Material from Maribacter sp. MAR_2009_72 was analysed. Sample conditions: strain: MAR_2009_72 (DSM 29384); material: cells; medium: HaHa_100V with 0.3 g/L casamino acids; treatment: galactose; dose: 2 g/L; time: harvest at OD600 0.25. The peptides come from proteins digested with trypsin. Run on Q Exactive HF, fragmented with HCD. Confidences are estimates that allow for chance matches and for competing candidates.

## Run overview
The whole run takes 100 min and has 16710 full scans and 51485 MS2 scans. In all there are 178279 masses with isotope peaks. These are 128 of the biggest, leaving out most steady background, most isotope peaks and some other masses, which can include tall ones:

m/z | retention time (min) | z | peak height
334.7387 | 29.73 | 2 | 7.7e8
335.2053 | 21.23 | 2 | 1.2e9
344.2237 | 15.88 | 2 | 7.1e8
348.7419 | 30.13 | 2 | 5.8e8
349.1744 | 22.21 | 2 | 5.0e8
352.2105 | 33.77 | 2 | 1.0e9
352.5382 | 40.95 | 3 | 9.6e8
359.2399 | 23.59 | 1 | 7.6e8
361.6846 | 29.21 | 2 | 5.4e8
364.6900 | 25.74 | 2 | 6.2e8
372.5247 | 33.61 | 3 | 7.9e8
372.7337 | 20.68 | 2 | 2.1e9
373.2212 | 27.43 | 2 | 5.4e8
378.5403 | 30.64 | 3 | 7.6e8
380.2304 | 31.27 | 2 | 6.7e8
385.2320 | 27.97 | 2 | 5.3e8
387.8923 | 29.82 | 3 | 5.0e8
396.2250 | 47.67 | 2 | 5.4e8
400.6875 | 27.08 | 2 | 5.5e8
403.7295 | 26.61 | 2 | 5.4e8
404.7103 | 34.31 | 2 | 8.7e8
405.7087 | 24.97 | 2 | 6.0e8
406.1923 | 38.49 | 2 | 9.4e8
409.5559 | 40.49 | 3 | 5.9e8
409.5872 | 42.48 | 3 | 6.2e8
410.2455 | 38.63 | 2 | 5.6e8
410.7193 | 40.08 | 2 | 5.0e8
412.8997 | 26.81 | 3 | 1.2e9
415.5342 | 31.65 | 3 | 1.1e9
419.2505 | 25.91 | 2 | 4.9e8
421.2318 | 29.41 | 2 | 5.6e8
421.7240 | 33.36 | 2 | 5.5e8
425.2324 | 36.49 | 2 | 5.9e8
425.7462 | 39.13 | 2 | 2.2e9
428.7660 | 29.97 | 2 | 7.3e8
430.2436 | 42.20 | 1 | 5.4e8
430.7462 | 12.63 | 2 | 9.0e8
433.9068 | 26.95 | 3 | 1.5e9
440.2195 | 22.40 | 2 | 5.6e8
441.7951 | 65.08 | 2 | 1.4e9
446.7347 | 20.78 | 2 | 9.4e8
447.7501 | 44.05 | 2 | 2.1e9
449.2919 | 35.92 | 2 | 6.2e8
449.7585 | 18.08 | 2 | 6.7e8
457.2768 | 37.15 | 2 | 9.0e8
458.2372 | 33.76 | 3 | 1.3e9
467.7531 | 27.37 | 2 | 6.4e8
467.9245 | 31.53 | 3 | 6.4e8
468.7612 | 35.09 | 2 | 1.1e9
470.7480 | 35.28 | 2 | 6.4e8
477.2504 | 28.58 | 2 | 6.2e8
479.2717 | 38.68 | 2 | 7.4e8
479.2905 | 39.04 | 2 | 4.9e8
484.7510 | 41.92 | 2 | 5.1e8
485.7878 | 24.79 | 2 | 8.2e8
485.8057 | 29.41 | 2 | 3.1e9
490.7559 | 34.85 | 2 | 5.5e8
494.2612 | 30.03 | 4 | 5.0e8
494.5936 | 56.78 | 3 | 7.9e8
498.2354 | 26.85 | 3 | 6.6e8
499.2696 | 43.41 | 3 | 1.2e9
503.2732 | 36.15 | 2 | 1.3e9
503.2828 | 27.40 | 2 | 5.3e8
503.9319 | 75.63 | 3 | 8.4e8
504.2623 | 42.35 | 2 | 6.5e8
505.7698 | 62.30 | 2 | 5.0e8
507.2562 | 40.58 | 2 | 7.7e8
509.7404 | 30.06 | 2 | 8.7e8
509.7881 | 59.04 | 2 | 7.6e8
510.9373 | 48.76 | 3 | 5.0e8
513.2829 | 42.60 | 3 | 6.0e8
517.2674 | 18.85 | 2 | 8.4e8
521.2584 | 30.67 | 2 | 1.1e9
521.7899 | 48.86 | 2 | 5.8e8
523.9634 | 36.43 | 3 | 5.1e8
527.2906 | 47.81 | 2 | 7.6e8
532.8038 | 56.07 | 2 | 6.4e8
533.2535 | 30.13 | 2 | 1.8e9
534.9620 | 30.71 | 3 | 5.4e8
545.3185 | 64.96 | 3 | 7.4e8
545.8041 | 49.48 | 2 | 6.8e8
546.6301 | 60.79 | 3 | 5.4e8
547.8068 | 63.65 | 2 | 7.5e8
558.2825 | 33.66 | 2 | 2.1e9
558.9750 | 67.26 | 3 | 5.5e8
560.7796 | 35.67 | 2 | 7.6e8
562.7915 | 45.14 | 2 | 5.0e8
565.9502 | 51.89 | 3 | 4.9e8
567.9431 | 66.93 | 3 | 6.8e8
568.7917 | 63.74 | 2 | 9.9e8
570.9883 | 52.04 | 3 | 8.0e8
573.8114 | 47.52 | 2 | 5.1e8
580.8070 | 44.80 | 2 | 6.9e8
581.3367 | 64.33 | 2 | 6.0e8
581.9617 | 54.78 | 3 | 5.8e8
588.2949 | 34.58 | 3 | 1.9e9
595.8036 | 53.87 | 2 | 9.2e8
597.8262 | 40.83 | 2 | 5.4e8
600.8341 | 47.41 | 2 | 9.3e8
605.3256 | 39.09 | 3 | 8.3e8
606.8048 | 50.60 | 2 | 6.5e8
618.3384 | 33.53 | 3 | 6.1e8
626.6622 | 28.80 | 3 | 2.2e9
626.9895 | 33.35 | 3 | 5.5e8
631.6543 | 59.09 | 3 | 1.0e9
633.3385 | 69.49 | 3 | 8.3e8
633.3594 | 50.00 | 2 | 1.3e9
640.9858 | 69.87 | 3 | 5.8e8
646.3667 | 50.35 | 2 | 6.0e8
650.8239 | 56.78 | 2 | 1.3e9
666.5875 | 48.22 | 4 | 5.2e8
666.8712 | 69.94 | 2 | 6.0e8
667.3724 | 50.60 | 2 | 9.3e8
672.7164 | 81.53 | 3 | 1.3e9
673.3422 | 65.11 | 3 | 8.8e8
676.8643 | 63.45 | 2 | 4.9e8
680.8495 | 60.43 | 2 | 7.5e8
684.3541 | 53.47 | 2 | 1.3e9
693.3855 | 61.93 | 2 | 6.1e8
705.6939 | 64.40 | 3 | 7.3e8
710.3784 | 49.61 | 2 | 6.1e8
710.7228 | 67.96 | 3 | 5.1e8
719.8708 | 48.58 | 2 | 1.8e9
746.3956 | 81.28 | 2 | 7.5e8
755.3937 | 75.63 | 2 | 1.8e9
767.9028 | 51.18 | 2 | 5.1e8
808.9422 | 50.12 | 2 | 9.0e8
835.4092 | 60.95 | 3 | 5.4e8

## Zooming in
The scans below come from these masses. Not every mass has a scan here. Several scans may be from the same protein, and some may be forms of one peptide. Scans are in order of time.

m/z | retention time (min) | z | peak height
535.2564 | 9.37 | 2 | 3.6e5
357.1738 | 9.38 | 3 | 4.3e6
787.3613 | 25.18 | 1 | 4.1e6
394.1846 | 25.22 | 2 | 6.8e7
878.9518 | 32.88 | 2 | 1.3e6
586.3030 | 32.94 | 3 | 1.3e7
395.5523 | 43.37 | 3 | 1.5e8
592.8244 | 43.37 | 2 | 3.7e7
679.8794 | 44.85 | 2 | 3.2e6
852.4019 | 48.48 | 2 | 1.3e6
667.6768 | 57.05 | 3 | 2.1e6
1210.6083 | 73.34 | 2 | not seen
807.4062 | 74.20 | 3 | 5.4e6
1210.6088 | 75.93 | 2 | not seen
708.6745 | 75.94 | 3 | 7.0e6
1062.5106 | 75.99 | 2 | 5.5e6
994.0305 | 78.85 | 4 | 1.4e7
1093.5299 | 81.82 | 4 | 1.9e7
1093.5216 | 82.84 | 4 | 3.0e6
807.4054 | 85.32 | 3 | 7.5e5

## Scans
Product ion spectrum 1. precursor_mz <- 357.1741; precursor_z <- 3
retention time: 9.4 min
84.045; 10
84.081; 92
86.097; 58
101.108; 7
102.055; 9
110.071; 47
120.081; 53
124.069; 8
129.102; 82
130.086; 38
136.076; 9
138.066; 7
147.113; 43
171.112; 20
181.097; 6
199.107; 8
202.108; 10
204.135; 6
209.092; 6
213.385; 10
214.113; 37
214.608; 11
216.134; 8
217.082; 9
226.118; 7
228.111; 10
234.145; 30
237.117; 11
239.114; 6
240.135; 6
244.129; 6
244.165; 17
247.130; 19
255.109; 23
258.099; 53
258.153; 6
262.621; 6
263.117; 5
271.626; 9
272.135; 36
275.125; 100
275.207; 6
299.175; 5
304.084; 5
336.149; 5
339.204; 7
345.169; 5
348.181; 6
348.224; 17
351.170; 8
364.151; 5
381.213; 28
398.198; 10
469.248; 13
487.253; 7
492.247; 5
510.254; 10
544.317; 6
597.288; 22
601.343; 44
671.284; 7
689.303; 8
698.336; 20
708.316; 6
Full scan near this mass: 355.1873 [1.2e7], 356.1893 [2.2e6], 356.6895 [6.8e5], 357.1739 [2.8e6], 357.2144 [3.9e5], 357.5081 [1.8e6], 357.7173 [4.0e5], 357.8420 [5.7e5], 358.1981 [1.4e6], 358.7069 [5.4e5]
Marked peaks:
* 147.113 = y1
* 234.145 = y2
* 381.213 = y3
* 510.254 = y4
* 597.288 = y5
* 698.336 = y6
* 398.198 = y7²⁺
* 275.125 = b2
* 138.066 = b2²⁺
* 237.117 = b4²⁺
* 689.303 = b6
* 129.102 = y1-H2O
* 130.086 = y1-NH3
* 216.134 = y2-H2O
* 492.247 = y4-H2O
* 228.111 = b4-H2O²⁺
* 271.626 = b5-H2O²⁺
* 671.284 = b6-H2O
* 336.149 = b6-H2O²⁺
* 247.130 = a2
* 351.170 = parent-H2O³⁺
* 171.112 = internal PT-CO
* 181.097 = internal PT-H2O
* 199.107 = internal PT
* 217.082 = internal SE
* 364.151 = internal SEF
* 84.045 = E-H2O immonium
* 84.081 = K-NH3 immonium
* 101.108 = K immonium
* 102.055 = E immonium
* 110.071 = H immonium
* 120.081 = F immonium
Call: HHPTSEFSK (confidence 99%)

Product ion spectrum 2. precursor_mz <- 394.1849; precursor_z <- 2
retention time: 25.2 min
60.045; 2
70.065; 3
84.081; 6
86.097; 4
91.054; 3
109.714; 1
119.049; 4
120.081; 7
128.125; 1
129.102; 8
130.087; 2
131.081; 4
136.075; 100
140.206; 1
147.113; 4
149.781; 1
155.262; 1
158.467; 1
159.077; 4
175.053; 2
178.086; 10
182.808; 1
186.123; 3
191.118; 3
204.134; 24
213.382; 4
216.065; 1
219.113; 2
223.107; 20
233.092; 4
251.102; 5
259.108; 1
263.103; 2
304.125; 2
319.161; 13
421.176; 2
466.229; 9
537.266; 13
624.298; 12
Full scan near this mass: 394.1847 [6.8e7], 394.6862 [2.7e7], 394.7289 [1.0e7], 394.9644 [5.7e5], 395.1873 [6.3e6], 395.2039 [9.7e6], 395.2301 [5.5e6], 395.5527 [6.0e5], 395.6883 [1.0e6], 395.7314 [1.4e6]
Marked peaks:
* 147.113 = y1
* 204.134 = y2
* 319.161 = y3
* 466.229 = y4
* 537.266 = y5
* 624.298 = y6
* 251.102 = b2
* 129.102 = y1-H2O
* 130.087 = y1-NH3
* 186.123 = y2-H2O
* 233.092 = b2-H2O
* 304.125 = b3-H2O
* 223.107 = a2
* 131.081 = internal SA-CO
* 159.077 = internal SA
* 191.118 = internal AF-CO
* 219.113 = internal AF
* 263.103 = internal FD
* 60.045 = S immonium
* 84.081 = K-NH3 immonium
* 120.081 = F immonium
* 136.075 = Y immonium
Call: YSAFDGK (confidence 99%)

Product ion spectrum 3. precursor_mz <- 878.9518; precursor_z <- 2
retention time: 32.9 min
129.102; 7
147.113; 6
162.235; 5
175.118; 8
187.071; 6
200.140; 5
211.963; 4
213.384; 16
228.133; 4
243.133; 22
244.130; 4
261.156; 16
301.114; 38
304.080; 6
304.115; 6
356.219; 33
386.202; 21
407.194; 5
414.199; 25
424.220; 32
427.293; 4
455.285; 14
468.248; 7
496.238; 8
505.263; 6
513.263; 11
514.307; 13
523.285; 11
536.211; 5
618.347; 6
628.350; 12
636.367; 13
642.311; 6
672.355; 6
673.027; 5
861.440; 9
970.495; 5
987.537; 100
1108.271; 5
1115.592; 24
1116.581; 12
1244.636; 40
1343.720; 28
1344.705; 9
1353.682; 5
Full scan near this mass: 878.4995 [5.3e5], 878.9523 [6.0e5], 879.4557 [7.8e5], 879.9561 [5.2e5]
Marked peaks:
* 175.118 = y1
* 514.307 = y4
* 628.350 = y5
* 987.537 = y8
* 1115.592 = y9
* 1244.636 = y10
* 672.355 = y11²⁺
* 187.071 = b2
* 301.114 = b3
* 414.199 = b4
* 513.263 = b5
* 642.311 = b6
* 496.238 = b5-NH3
* 386.202 = a4
* 200.140 = internal NI-CO
* 228.133 = internal NI
Call: ADNIVEQPYVNPNKR (confidence 99%)

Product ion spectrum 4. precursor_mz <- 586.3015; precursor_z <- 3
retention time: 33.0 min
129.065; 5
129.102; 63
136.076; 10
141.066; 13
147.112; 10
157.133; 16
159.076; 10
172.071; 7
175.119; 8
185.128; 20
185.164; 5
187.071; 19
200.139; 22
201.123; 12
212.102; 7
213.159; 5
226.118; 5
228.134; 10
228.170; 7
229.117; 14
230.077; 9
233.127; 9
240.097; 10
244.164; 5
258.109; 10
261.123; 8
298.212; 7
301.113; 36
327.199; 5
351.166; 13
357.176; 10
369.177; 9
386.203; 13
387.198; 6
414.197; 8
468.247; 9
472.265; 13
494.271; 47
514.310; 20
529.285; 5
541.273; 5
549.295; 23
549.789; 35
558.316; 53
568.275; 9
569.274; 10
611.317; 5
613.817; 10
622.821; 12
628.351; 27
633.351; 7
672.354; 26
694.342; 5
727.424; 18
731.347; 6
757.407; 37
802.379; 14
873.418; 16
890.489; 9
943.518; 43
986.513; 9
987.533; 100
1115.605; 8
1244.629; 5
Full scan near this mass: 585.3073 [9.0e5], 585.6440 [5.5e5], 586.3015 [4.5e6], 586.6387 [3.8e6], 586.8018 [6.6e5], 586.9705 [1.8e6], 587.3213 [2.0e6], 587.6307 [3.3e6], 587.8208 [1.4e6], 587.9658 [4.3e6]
The same neutral mass as scan 3, in a different charge state and at about the same time. The peaks in common include that scan's b4, y1, y4, y5, y8, y9, y10 and y11²⁺.
Marked peaks:
* 175.119 = y1
* 514.310 = y4
* 628.351 = y5
* 727.424 = y6
* 890.489 = y7
* 987.533 = y8
* 494.271 = y8²⁺
* 1115.605 = y9
* 1244.629 = y10
* 622.821 = y10²⁺
* 672.354 = y11²⁺
* 187.071 = b2
* 301.113 = b3
* 414.197 = b4
* 549.789 = y9-NH3²⁺
* 613.817 = y10-H2O²⁺
* 159.076 = a2
* 386.203 = a4
* 185.164 = internal IV-CO
* 200.139 = internal NI-CO
* 201.123 = internal VE-CO
* 212.102 = internal NP
* 213.159 = internal IV
* 226.118 = internal QP
* 228.134 = internal NI
* 229.117 = internal VE
* 230.077 = internal DN
* 233.127 = internal PY-CO
* 240.097 = internal EQ-H2O
* 258.109 = internal EQ
* 261.123 = internal PY
* 327.199 = internal NIV
* 357.176 = internal VEQ
* 136.076 = Y immonium
Call: ADNIVEQPYVNPNKR (confidence 99%)

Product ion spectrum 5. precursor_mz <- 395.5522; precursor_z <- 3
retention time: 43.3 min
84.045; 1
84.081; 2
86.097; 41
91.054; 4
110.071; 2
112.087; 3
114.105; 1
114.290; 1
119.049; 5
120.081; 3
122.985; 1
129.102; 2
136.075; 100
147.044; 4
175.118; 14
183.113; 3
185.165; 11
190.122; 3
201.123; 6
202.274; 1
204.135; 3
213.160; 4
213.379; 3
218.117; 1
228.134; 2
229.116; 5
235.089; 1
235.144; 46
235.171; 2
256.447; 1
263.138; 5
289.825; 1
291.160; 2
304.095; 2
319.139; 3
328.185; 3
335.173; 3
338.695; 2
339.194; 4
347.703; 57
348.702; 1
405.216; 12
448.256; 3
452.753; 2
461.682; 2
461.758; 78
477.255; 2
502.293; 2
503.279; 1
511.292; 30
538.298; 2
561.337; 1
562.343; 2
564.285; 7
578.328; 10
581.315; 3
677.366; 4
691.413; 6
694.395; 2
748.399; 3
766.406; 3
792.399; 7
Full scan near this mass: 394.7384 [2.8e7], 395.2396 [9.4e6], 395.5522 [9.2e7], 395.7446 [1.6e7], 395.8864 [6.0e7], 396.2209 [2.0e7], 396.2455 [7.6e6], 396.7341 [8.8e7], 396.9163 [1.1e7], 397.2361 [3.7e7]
Marked peaks:
* 175.118 = y1
* 581.315 = y4
* 291.160 = y4²⁺
* 694.395 = y5
* 347.703 = y5²⁺
* 405.216 = y6²⁺
* 461.758 = y7²⁺
* 511.292 = y8²⁺
* 263.138 = b2
* 477.255 = y3-NH3
* 564.285 = y4-NH3
* 677.366 = y5-NH3
* 338.695 = y5-H2O²⁺
* 792.399 = y6-NH3
* 452.753 = y7-H2O²⁺
* 235.144 = a2
* 183.113 = internal LS-H2O
* 185.165 = internal VL-CO
* 201.123 = internal LS
* 213.160 = internal VL
* 229.116 = internal LD
* 328.185 = internal VLD
* 86.097 = L/I immonium
* 112.087 = R-NH3 immonium
* 136.075 = Y immonium
Call: YVLDLSYRR (confidence 99%)

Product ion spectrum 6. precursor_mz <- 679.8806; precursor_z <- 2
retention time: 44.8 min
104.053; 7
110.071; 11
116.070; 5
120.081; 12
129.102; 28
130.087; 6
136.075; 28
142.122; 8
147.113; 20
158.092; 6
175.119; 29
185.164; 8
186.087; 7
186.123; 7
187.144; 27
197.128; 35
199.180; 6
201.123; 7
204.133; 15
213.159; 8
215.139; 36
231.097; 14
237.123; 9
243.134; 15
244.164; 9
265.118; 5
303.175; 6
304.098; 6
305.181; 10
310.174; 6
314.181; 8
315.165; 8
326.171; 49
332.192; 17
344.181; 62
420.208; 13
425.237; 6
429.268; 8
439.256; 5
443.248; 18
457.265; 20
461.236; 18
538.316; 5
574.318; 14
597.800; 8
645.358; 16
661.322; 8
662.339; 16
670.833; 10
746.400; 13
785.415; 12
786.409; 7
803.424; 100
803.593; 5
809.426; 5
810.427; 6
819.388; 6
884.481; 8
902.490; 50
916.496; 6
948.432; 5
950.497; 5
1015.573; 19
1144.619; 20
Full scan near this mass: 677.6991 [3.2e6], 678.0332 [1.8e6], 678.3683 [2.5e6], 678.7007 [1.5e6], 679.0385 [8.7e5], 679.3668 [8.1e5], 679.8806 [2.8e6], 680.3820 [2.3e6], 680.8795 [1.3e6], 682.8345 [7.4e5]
Marked peaks:
* 147.113 = y1
* 204.133 = y2
* 332.192 = y3
* 461.236 = y4
* 574.318 = y5
* 645.358 = y6
* 746.400 = y7
* 803.424 = y8
* 902.490 = y9
* 1015.573 = y10
* 1144.619 = y11
* 215.139 = b2
* 344.181 = b3
* 457.265 = b4
* 129.102 = y1-H2O
* 130.087 = y1-NH3
* 186.123 = y2-H2O
* 315.165 = y3-NH3
* 314.181 = y6-H2O²⁺
* 785.415 = y8-H2O
* 884.481 = y9-H2O
* 197.128 = b2-H2O
* 326.171 = b3-H2O
* 439.256 = b4-H2O
* 538.316 = b5-H2O
* 187.144 = a2
* 429.268 = a4
* 158.092 = internal QG-CO
* 185.164 = internal LV-CO
* 186.087 = internal QG
* 213.159 = internal LV
* 231.097 = internal TE
* 243.134 = internal EL
* 443.248 = internal TELV
Call: ITELVGTAIEQGK (confidence 99%)

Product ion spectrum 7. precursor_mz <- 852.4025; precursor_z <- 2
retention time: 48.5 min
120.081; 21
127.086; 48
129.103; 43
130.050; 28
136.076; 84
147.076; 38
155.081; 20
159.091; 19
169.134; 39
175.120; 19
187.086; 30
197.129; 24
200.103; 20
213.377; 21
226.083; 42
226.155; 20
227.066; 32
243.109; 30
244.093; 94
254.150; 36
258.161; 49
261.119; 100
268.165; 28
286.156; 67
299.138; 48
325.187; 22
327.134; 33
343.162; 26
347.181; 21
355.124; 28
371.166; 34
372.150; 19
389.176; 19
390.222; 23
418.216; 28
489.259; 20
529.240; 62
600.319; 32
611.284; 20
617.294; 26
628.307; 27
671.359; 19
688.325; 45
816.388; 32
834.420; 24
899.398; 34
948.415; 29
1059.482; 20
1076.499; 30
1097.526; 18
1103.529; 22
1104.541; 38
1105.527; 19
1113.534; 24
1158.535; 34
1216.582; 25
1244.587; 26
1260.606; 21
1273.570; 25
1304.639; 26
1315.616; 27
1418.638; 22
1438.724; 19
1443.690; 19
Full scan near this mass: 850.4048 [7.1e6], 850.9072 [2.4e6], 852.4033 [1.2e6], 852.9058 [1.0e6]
Marked peaks:
* 147.076 = y1
* 261.119 = y2
* 389.176 = y3
* 1076.499 = y9
* 286.156 = b2
* 529.240 = b4
* 628.307 = b5
* 1097.526 = b9
* 1244.587 = b10
* 1443.690 = b12
* 130.050 = y1-NH3
* 243.109 = y2-H2O
* 244.093 = y2-NH3
* 371.166 = y3-H2O
* 372.150 = y3-NH3
* 1059.482 = y9-NH3
* 1158.535 = y10-NH3
* 611.284 = b5-NH3
* 258.161 = a2
* 343.162 = internal NEV
* 120.081 = F immonium
* 159.091 = W immonium
Call: VWNEVKPDEFAQNQ (confidence 99%)

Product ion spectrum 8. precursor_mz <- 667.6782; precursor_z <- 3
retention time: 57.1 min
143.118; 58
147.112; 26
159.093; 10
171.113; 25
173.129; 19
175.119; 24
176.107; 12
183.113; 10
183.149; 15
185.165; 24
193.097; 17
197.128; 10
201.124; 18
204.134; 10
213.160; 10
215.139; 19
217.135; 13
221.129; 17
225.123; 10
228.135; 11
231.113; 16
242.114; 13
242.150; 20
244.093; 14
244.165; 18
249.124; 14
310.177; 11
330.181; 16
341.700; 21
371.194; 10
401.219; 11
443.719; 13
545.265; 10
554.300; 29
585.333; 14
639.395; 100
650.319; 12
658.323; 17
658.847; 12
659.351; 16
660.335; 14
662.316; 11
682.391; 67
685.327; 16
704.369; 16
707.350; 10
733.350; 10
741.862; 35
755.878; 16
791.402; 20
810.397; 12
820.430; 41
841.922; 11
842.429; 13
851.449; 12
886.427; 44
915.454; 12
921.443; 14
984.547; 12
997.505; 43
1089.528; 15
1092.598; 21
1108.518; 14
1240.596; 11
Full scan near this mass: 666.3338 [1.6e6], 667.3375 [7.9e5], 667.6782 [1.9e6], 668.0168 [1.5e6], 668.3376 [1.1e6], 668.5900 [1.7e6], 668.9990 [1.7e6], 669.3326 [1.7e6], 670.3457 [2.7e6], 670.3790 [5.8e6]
Marked peaks:
* 147.112 = y1
* 310.177 = y2
* 658.323 = y5
* 997.505 = y8
* 1240.596 = y10
* 685.327 = y11²⁺
* 741.862 = y12²⁺
* 791.402 = y13²⁺
* 841.922 = y14²⁺
* 915.454 = y15²⁺
* 171.113 = b2
* 733.350 = y12-NH3²⁺
* 401.219 = b4-H2O
* 143.118 = a2
* 842.429 = y14²⁺+i
Call: GIFTVLENEPNKSFNYK with an M+1 precursor (confidence 99%)

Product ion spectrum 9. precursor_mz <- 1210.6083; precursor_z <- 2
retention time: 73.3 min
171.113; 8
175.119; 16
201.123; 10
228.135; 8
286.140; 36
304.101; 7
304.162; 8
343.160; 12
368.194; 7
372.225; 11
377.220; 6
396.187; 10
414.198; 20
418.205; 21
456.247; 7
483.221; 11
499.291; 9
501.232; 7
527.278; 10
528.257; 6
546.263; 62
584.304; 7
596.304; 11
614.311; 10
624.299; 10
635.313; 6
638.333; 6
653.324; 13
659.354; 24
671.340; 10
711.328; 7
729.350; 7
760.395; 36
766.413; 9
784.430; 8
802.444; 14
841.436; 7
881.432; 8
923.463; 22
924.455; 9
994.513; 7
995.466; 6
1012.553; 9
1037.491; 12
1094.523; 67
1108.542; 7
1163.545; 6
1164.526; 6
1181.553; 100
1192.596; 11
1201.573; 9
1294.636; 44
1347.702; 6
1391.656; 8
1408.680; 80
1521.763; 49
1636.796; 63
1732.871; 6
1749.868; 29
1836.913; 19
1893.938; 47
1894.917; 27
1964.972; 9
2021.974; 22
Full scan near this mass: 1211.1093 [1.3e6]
Marked peaks:
* 175.119 = y1
* 304.162 = y2
* 418.205 = y3
* 546.263 = y4
* 659.354 = y5
* 760.395 = y6
* 923.463 = y7
* 1037.491 = y8
* 1094.523 = y9
* 1181.553 = y10
* 1294.636 = y11
* 1408.680 = y12
* 1521.763 = y13
* 1636.796 = y14
* 1749.868 = y15
* 1836.913 = y16
* 1893.938 = y17
* 1964.972 = y18
* 2021.974 = y19
* 171.113 = b2
* 286.140 = b3
* 456.247 = b5
* 527.278 = b6
* 584.304 = b7
* 671.340 = b8
* 784.430 = b9
* 528.257 = y4-H2O
* 1163.545 = y10-H2O
* 1164.526 = y10-NH3
* 1391.656 = y12-NH3
* 1732.871 = y15-NH3
* 653.324 = b8-H2O
* 766.413 = b9-H2O
* 881.432 = b10-H2O
* 994.513 = b11-H2O
* 499.291 = a6
* 201.123 = internal SL
* 228.135 = internal LN
* 343.160 = internal DLN
Call: GIDLGAGSLDLNLSGNYTIQNER (confidence 99%)

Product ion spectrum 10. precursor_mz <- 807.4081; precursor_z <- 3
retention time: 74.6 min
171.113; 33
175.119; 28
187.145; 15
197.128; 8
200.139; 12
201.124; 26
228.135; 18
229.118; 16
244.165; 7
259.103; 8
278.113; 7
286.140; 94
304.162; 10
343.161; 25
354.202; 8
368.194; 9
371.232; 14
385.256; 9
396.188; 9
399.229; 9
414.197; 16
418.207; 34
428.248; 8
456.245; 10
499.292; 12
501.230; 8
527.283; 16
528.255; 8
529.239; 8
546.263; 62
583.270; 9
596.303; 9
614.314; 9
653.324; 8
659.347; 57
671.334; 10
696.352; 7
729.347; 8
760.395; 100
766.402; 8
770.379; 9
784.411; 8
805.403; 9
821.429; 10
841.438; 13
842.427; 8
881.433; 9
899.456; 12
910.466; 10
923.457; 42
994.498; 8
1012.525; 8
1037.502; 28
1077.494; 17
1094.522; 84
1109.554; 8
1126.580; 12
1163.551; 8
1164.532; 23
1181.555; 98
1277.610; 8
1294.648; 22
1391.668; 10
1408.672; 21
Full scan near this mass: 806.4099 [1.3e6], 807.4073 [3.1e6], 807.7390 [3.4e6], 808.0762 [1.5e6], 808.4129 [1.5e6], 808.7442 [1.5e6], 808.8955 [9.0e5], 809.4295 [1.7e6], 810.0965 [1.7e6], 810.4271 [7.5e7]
The same neutral mass as scan 9, in a different charge state. The peaks in common include scan 9's y5, y6, y7, y8, y9, y10, y11 and y12.
Marked peaks:
* 175.119 = y1
* 304.162 = y2
* 418.207 = y3
* 546.263 = y4
* 659.347 = y5
* 760.395 = y6
* 923.457 = y7
* 1037.502 = y8
* 1094.522 = y9
* 1181.555 = y10
* 1294.648 = y11
* 1408.672 = y12
* 171.113 = b2
* 286.140 = b3
* 456.245 = b5
* 527.283 = b6
* 671.334 = b8
* 1012.525 = b11
* 1126.580 = b12
* 528.255 = y4-H2O
* 529.239 = y4-NH3
* 1077.494 = y9-NH3
* 1163.551 = y10-H2O
* 1164.532 = y10-NH3
* 1277.610 = y11-NH3
* 653.324 = b8-H2O
* 766.402 = b9-H2O
* 881.433 = b10-H2O
* 1109.554 = b12-NH3
* 428.248 = a5
* 200.139 = internal LN-CO
* 201.124 = internal SL
* 228.135 = internal LN
* 229.118 = internal ID
* 259.103 = internal SGN
* 278.113 = internal NY
* 343.161 = internal DLN
Call: GIDLGAGSLDLNLSGNYTIQNER (confidence 98%)

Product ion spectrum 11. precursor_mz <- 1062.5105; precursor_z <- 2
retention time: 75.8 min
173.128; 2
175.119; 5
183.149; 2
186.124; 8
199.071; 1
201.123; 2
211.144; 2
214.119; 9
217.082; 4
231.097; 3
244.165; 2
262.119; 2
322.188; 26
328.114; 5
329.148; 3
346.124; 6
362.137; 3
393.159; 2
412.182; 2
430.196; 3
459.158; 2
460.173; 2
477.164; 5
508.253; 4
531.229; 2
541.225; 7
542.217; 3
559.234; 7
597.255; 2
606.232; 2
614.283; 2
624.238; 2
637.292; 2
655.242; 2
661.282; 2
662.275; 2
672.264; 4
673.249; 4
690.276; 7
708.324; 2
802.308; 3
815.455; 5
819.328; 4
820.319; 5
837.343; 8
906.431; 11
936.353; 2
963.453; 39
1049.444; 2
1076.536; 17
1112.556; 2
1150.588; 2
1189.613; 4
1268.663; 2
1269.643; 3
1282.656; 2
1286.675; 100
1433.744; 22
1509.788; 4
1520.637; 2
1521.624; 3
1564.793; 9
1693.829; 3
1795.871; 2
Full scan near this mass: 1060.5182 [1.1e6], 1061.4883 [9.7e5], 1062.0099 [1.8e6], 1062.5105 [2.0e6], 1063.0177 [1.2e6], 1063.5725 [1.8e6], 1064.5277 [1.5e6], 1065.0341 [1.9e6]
Marked peaks:
* 175.119 = y1
* 322.188 = y2
* 508.253 = y4
* 637.292 = y5
* 708.324 = y6
* 906.431 = y8
* 963.453 = y9
* 1076.536 = y10
* 1189.613 = y11
* 1286.675 = y12
* 1433.744 = y13
* 1564.793 = y14
* 1693.829 = y15
* 214.119 = b2
* 329.148 = b3
* 430.196 = b4
* 559.234 = b5
* 690.276 = b6
* 837.343 = b7
* 1268.663 = y12-H2O
* 1269.643 = y12-NH3
* 412.182 = b4-H2O
* 541.225 = b5-H2O
* 542.217 = b5-NH3
* 672.264 = b6-H2O
* 673.249 = b6-NH3
* 819.328 = b7-H2O
* 820.319 = b7-NH3
* 186.124 = a2
* 183.149 = internal PI-CO
* 199.071 = internal DT-H2O
* 211.144 = internal PI
* 217.082 = internal DT
* 231.097 = internal TE
* 328.114 = internal DTE-H2O
* 346.124 = internal DTE
* 362.137 = internal TEM
* 477.164 = internal DTEM
Call: NVDTEMFPIIGPTAEADFR with an M+1 precursor (confidence 99%)

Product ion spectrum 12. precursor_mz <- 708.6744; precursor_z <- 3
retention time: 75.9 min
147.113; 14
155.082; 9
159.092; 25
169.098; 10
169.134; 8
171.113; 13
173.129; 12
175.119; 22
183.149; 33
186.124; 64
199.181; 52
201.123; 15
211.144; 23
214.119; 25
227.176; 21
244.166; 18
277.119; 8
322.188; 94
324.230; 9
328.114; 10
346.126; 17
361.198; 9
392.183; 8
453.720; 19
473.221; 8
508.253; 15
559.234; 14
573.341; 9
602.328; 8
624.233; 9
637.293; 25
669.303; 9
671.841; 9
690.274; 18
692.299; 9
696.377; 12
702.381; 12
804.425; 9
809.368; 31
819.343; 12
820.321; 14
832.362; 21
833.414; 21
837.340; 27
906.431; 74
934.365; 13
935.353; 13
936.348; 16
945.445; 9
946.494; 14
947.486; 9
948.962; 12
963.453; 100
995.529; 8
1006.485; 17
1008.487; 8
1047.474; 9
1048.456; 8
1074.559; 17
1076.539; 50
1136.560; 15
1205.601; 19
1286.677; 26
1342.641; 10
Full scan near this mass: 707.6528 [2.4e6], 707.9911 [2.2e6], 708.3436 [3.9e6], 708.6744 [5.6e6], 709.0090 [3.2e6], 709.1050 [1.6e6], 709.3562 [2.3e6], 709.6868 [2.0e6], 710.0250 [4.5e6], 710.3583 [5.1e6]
Marked peaks:
* 175.119 = y1
* 322.188 = y2
* 508.253 = y4
* 637.293 = y5
* 809.368 = y7
* 906.431 = y8
* 453.720 = y8²⁺
* 963.453 = y9
* 1076.539 = y10
* 1286.677 = y12
* 214.119 = b2
* 559.234 = b5
* 690.274 = b6
* 837.340 = b7
* 1047.474 = b9
* 945.445 = y9-H2O
* 473.221 = y9-H2O²⁺
* 819.343 = b7-H2O
* 820.321 = b7-NH3
* 186.124 = a2
* 155.082 = internal GP
* 171.113 = internal IG
* 183.149 = internal PI-CO
* 199.181 = internal II-CO
* 211.144 = internal PI
* 227.176 = internal II
* 324.230 = internal PII
* 328.114 = internal DTE-H2O
* 346.126 = internal DTE
Call: NVDTEMFPIIGPTAEADFR with an M+1 precursor (confidence 99%)

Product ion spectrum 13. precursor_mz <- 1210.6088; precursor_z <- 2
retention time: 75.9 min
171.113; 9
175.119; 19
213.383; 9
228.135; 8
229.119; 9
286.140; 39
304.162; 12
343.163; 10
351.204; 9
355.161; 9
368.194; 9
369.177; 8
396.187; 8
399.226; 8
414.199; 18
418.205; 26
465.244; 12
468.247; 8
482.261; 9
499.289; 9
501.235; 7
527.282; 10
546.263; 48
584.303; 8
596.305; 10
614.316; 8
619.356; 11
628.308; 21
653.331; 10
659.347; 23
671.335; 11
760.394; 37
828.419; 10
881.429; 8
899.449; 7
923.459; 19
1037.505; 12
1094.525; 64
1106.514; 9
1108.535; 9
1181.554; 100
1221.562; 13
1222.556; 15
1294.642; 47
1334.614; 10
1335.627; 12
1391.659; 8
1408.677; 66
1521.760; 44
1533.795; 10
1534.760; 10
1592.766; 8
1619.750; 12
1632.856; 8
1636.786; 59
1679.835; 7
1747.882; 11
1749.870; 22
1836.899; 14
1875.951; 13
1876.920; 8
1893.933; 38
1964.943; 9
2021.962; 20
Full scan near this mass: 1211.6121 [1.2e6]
Same neutral mass as scan 10, in a different charge state. The peaks in common include scan 10's y5, y6, y7, y8, y9, y10, y11 and y12.
Marked peaks:
* 175.119 = y1
* 304.162 = y2
* 418.205 = y3
* 546.263 = y4
* 659.347 = y5
* 760.394 = y6
* 923.459 = y7
* 1037.505 = y8
* 1094.525 = y9
* 1181.554 = y10
* 1294.642 = y11
* 1408.677 = y12
* 1521.760 = y13
* 1636.786 = y14
* 1749.870 = y15
* 1836.899 = y16
* 1893.933 = y17
* 171.113 = b2
* 286.140 = b3
* 399.226 = b4
* 527.282 = b6
* 584.303 = b7
* 671.335 = b8
* 899.449 = b10
* 1391.659 = y12-NH3
* 1619.750 = y14-NH3
* 1876.920 = y17-NH3
* 653.331 = b8-H2O
* 881.429 = b10-H2O
* 499.289 = a6
* 228.135 = internal LN
* 229.119 = internal ID
* 343.163 = internal DLN
Call: GIDLGAGSLDLNLSGNYTIQNER (confidence 99%)

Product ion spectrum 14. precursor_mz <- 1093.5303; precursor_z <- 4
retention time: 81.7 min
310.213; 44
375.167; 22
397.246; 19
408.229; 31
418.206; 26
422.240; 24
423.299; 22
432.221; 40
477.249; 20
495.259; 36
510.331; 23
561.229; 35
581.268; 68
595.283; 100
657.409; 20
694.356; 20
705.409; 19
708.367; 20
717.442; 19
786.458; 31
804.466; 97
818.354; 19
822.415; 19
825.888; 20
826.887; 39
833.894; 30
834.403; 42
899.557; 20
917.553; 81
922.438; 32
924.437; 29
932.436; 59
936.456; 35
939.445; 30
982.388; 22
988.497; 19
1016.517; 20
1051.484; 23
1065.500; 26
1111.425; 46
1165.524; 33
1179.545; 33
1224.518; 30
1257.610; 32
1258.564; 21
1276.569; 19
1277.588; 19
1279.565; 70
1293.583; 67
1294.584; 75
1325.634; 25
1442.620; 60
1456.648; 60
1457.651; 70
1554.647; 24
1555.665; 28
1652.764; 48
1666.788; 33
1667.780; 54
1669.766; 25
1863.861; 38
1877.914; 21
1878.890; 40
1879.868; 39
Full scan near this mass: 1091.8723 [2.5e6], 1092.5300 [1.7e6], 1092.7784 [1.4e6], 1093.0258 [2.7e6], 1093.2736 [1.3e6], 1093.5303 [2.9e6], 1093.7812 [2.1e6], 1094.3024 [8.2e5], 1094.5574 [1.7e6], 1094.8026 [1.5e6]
Marked peaks:
* 418.206 = y3
* 581.268 = y4
* 694.356 = y5
* 922.438 = y7
* 408.229 = b3
* 495.259 = b4
* 1279.565 = y10-H2O
* 1652.764 = y13-H2O
* 826.887 = y13-H2O²⁺
* 1863.861 = y15-H2O
* 932.436 = y15-H2O²⁺
* 477.249 = b4-H2O
* 375.167 = internal PYN
* 422.240 = internal LPNP
* 561.229 = internal PYNAD
Call: FFLSPLNLPYNADGSYNLFGGSLPNPLYLM[+15.9949]DNNIYENR with an M+2 precursor (confidence 45%); alternatively something unlisted (confidence 55%)

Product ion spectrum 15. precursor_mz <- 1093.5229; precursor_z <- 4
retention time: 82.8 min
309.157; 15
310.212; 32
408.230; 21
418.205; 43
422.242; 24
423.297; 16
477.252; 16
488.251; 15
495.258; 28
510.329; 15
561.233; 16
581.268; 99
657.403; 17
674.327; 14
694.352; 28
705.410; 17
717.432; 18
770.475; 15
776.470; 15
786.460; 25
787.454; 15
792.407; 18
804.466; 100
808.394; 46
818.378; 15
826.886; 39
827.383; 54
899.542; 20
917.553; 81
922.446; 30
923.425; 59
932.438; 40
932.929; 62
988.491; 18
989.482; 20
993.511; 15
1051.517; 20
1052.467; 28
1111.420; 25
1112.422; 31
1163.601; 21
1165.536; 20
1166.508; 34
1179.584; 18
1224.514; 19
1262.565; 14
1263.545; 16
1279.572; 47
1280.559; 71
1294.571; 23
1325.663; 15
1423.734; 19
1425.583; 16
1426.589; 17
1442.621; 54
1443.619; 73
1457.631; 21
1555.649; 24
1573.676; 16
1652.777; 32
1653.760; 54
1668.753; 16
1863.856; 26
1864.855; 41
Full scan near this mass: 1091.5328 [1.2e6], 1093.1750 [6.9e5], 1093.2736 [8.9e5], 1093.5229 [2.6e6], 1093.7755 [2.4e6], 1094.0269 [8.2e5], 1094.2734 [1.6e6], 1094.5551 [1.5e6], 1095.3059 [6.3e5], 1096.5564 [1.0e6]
Marked peaks:
* 418.205 = y3
* 581.268 = y4
* 694.352 = y5
* 808.394 = y6
* 922.446 = y7
* 408.230 = b3
* 495.258 = b4
* 705.410 = b6
* 1166.508 = y9-H2O
* 1279.572 = y10-H2O
* 1280.559 = y10-NH3
* 1442.621 = y11-H2O
* 1443.619 = y11-NH3
* 1652.777 = y13-H2O
* 1653.760 = y13-NH3
* 826.886 = y13-H2O²⁺
* 827.383 = y13-NH3²⁺
* 1863.856 = y15-H2O
* 1864.855 = y15-NH3
* 932.438 = y15-H2O²⁺
* 932.929 = y15-NH3²⁺
* 989.482 = y16-NH3²⁺
* 477.252 = b4-H2O
* 309.157 = internal PNP
* 422.242 = internal LPNP
* 488.251 = internal NLPY
* 561.233 = internal PYNAD
Call: FFLSPLNLPYNADGSYN[+0.9840]LFGGSLPNPLYLM[+15.9949]DNNIYENR with an M+1 precursor (confidence 15%); alternatively FFLSPLNLPYN[+0.9840]ADGSYNLFGGSLPNPLYLM[+15.9949]DNNIYENR with an M+1 precursor (confidence 15%); alternatively FFLSPLN[+0.9840]LPYNADGSYNLFGGSLPNPLYLM[+15.9949]DNNIYENR with an M+1 precursor (confidence 10%); alternatively FFLSPLNLPYNADGSYNLFGGSLPNPLYLM[+15.9949]DNNIYENR with an M+2 precursor (confidence 5%); alternatively something unlisted (confidence 55%)
The 1 Da shift has two readings: isotope or deamidation.

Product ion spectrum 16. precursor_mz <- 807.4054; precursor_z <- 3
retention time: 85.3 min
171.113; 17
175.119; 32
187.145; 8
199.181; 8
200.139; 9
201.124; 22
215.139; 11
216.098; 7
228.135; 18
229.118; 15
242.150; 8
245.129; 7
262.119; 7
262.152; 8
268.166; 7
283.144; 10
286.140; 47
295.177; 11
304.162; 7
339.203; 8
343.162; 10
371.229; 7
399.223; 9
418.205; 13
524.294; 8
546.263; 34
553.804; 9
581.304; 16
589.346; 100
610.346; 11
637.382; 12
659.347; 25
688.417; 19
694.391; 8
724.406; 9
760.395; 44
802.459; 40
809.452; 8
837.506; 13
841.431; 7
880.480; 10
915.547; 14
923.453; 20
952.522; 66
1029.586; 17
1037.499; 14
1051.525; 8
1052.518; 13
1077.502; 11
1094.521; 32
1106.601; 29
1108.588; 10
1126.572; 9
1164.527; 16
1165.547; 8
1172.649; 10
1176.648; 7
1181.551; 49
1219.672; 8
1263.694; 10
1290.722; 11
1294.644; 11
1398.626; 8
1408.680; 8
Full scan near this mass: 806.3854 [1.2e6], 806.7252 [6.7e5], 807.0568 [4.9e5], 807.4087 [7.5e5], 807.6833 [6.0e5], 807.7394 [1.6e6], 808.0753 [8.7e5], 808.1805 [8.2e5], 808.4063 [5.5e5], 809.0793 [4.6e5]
Same neutral mass as scan 9, at another charge, but 12 min later. The peaks in common include scan 9's y5, y6, y7, y8, y9, y10, y11 and y12.
Marked peaks:
* 175.119 = y1
* 304.162 = y2
* 418.205 = y3
* 546.263 = y4
* 659.347 = y5
* 760.395 = y6
* 923.453 = y7
* 1037.499 = y8
* 1094.521 = y9
* 1181.551 = y10
* 1294.644 = y11
* 1408.680 = y12
* 171.113 = b2
* 286.140 = b3
* 399.223 = b4
* 1126.572 = b12
* 1077.502 = y9-NH3
* 1164.527 = y10-NH3
* 371.229 = a4
* 216.098 = internal AGS
* 242.150 = internal LGA
* 343.162 = internal DLN
Call: GIDLGAGSLDLNLSGNYTIQNER (confidence 99%)

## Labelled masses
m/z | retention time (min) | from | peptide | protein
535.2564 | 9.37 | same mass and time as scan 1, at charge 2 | HHPTSEFSK | -
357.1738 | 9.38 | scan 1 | HHPTSEFSK | -
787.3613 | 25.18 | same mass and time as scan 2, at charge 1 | YSAFDGK | a variant or close relative of TonB-linked outer membrane protein, SusC/RagA family (A0A1H4JNK1)
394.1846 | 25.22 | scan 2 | YSAFDGK | a variant or close relative of TonB-linked outer membrane protein, SusC/RagA family (A0A1H4JNK1)
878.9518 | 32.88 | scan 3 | ADNIVEQPYVNPNKR | -
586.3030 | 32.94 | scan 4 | ADNIVEQPYVNPNKR | -
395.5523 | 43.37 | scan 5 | YVLDLSYRR | a variant or close relative of TonB-linked outer membrane protein, SusC/RagA family (A0A1H4JNK1)
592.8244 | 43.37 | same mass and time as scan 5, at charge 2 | YVLDLSYRR | a variant or close relative of TonB-linked outer membrane protein, SusC/RagA family (A0A1H4JNK1)
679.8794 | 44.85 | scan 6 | ITELVGTAIEQGK | -
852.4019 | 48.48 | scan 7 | VWNEVKPDEFAQNQ | -
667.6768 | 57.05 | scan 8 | GIFTVLENEPNKSFNYK with an M+1 precursor | -
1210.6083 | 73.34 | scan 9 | GIDLGAGSLDLNLSGNYTIQNER | -
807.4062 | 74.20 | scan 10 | GIDLGAGSLDLNLSGNYTIQNER | -
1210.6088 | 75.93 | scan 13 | GIDLGAGSLDLNLSGNYTIQNER | -
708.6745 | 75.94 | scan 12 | NVDTEMFPIIGPTAEADFR with an M+1 precursor | -
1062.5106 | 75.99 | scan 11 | NVDTEMFPIIGPTAEADFR with an M+1 precursor | -
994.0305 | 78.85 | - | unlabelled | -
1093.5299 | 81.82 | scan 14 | FFLSPLNLPYNADGSYNLFGGSLPNPLYLM[+15.9949]DNNIYENR with an M+2 precursor (only a guess) | a variant or close relative of TonB-linked outer membrane protein, SusC/RagA family (A0A1H4JNK1), if the peptide is right
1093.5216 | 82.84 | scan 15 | FFLSPLNLPYNADGSYN[+0.9840]LFGGSLPNPLYLM[+15.9949]DNNIYENR with an M+1 precursor (only a guess) | a variant or close relative of TonB-linked outer membrane protein, SusC/RagA family (A0A1H4JNK1), if the peptide is right
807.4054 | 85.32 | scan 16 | GIDLGAGSLDLNLSGNYTIQNER | -

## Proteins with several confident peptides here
- Scans 2 and 5: 2 peptides of TonB-linked outer membrane protein, SusC/RagA family (SAMN05192540_0482, A0A1H4JNK1, Maribacter dokdonensis) or of its close relatives. Scans 14 and 15 may belong here too.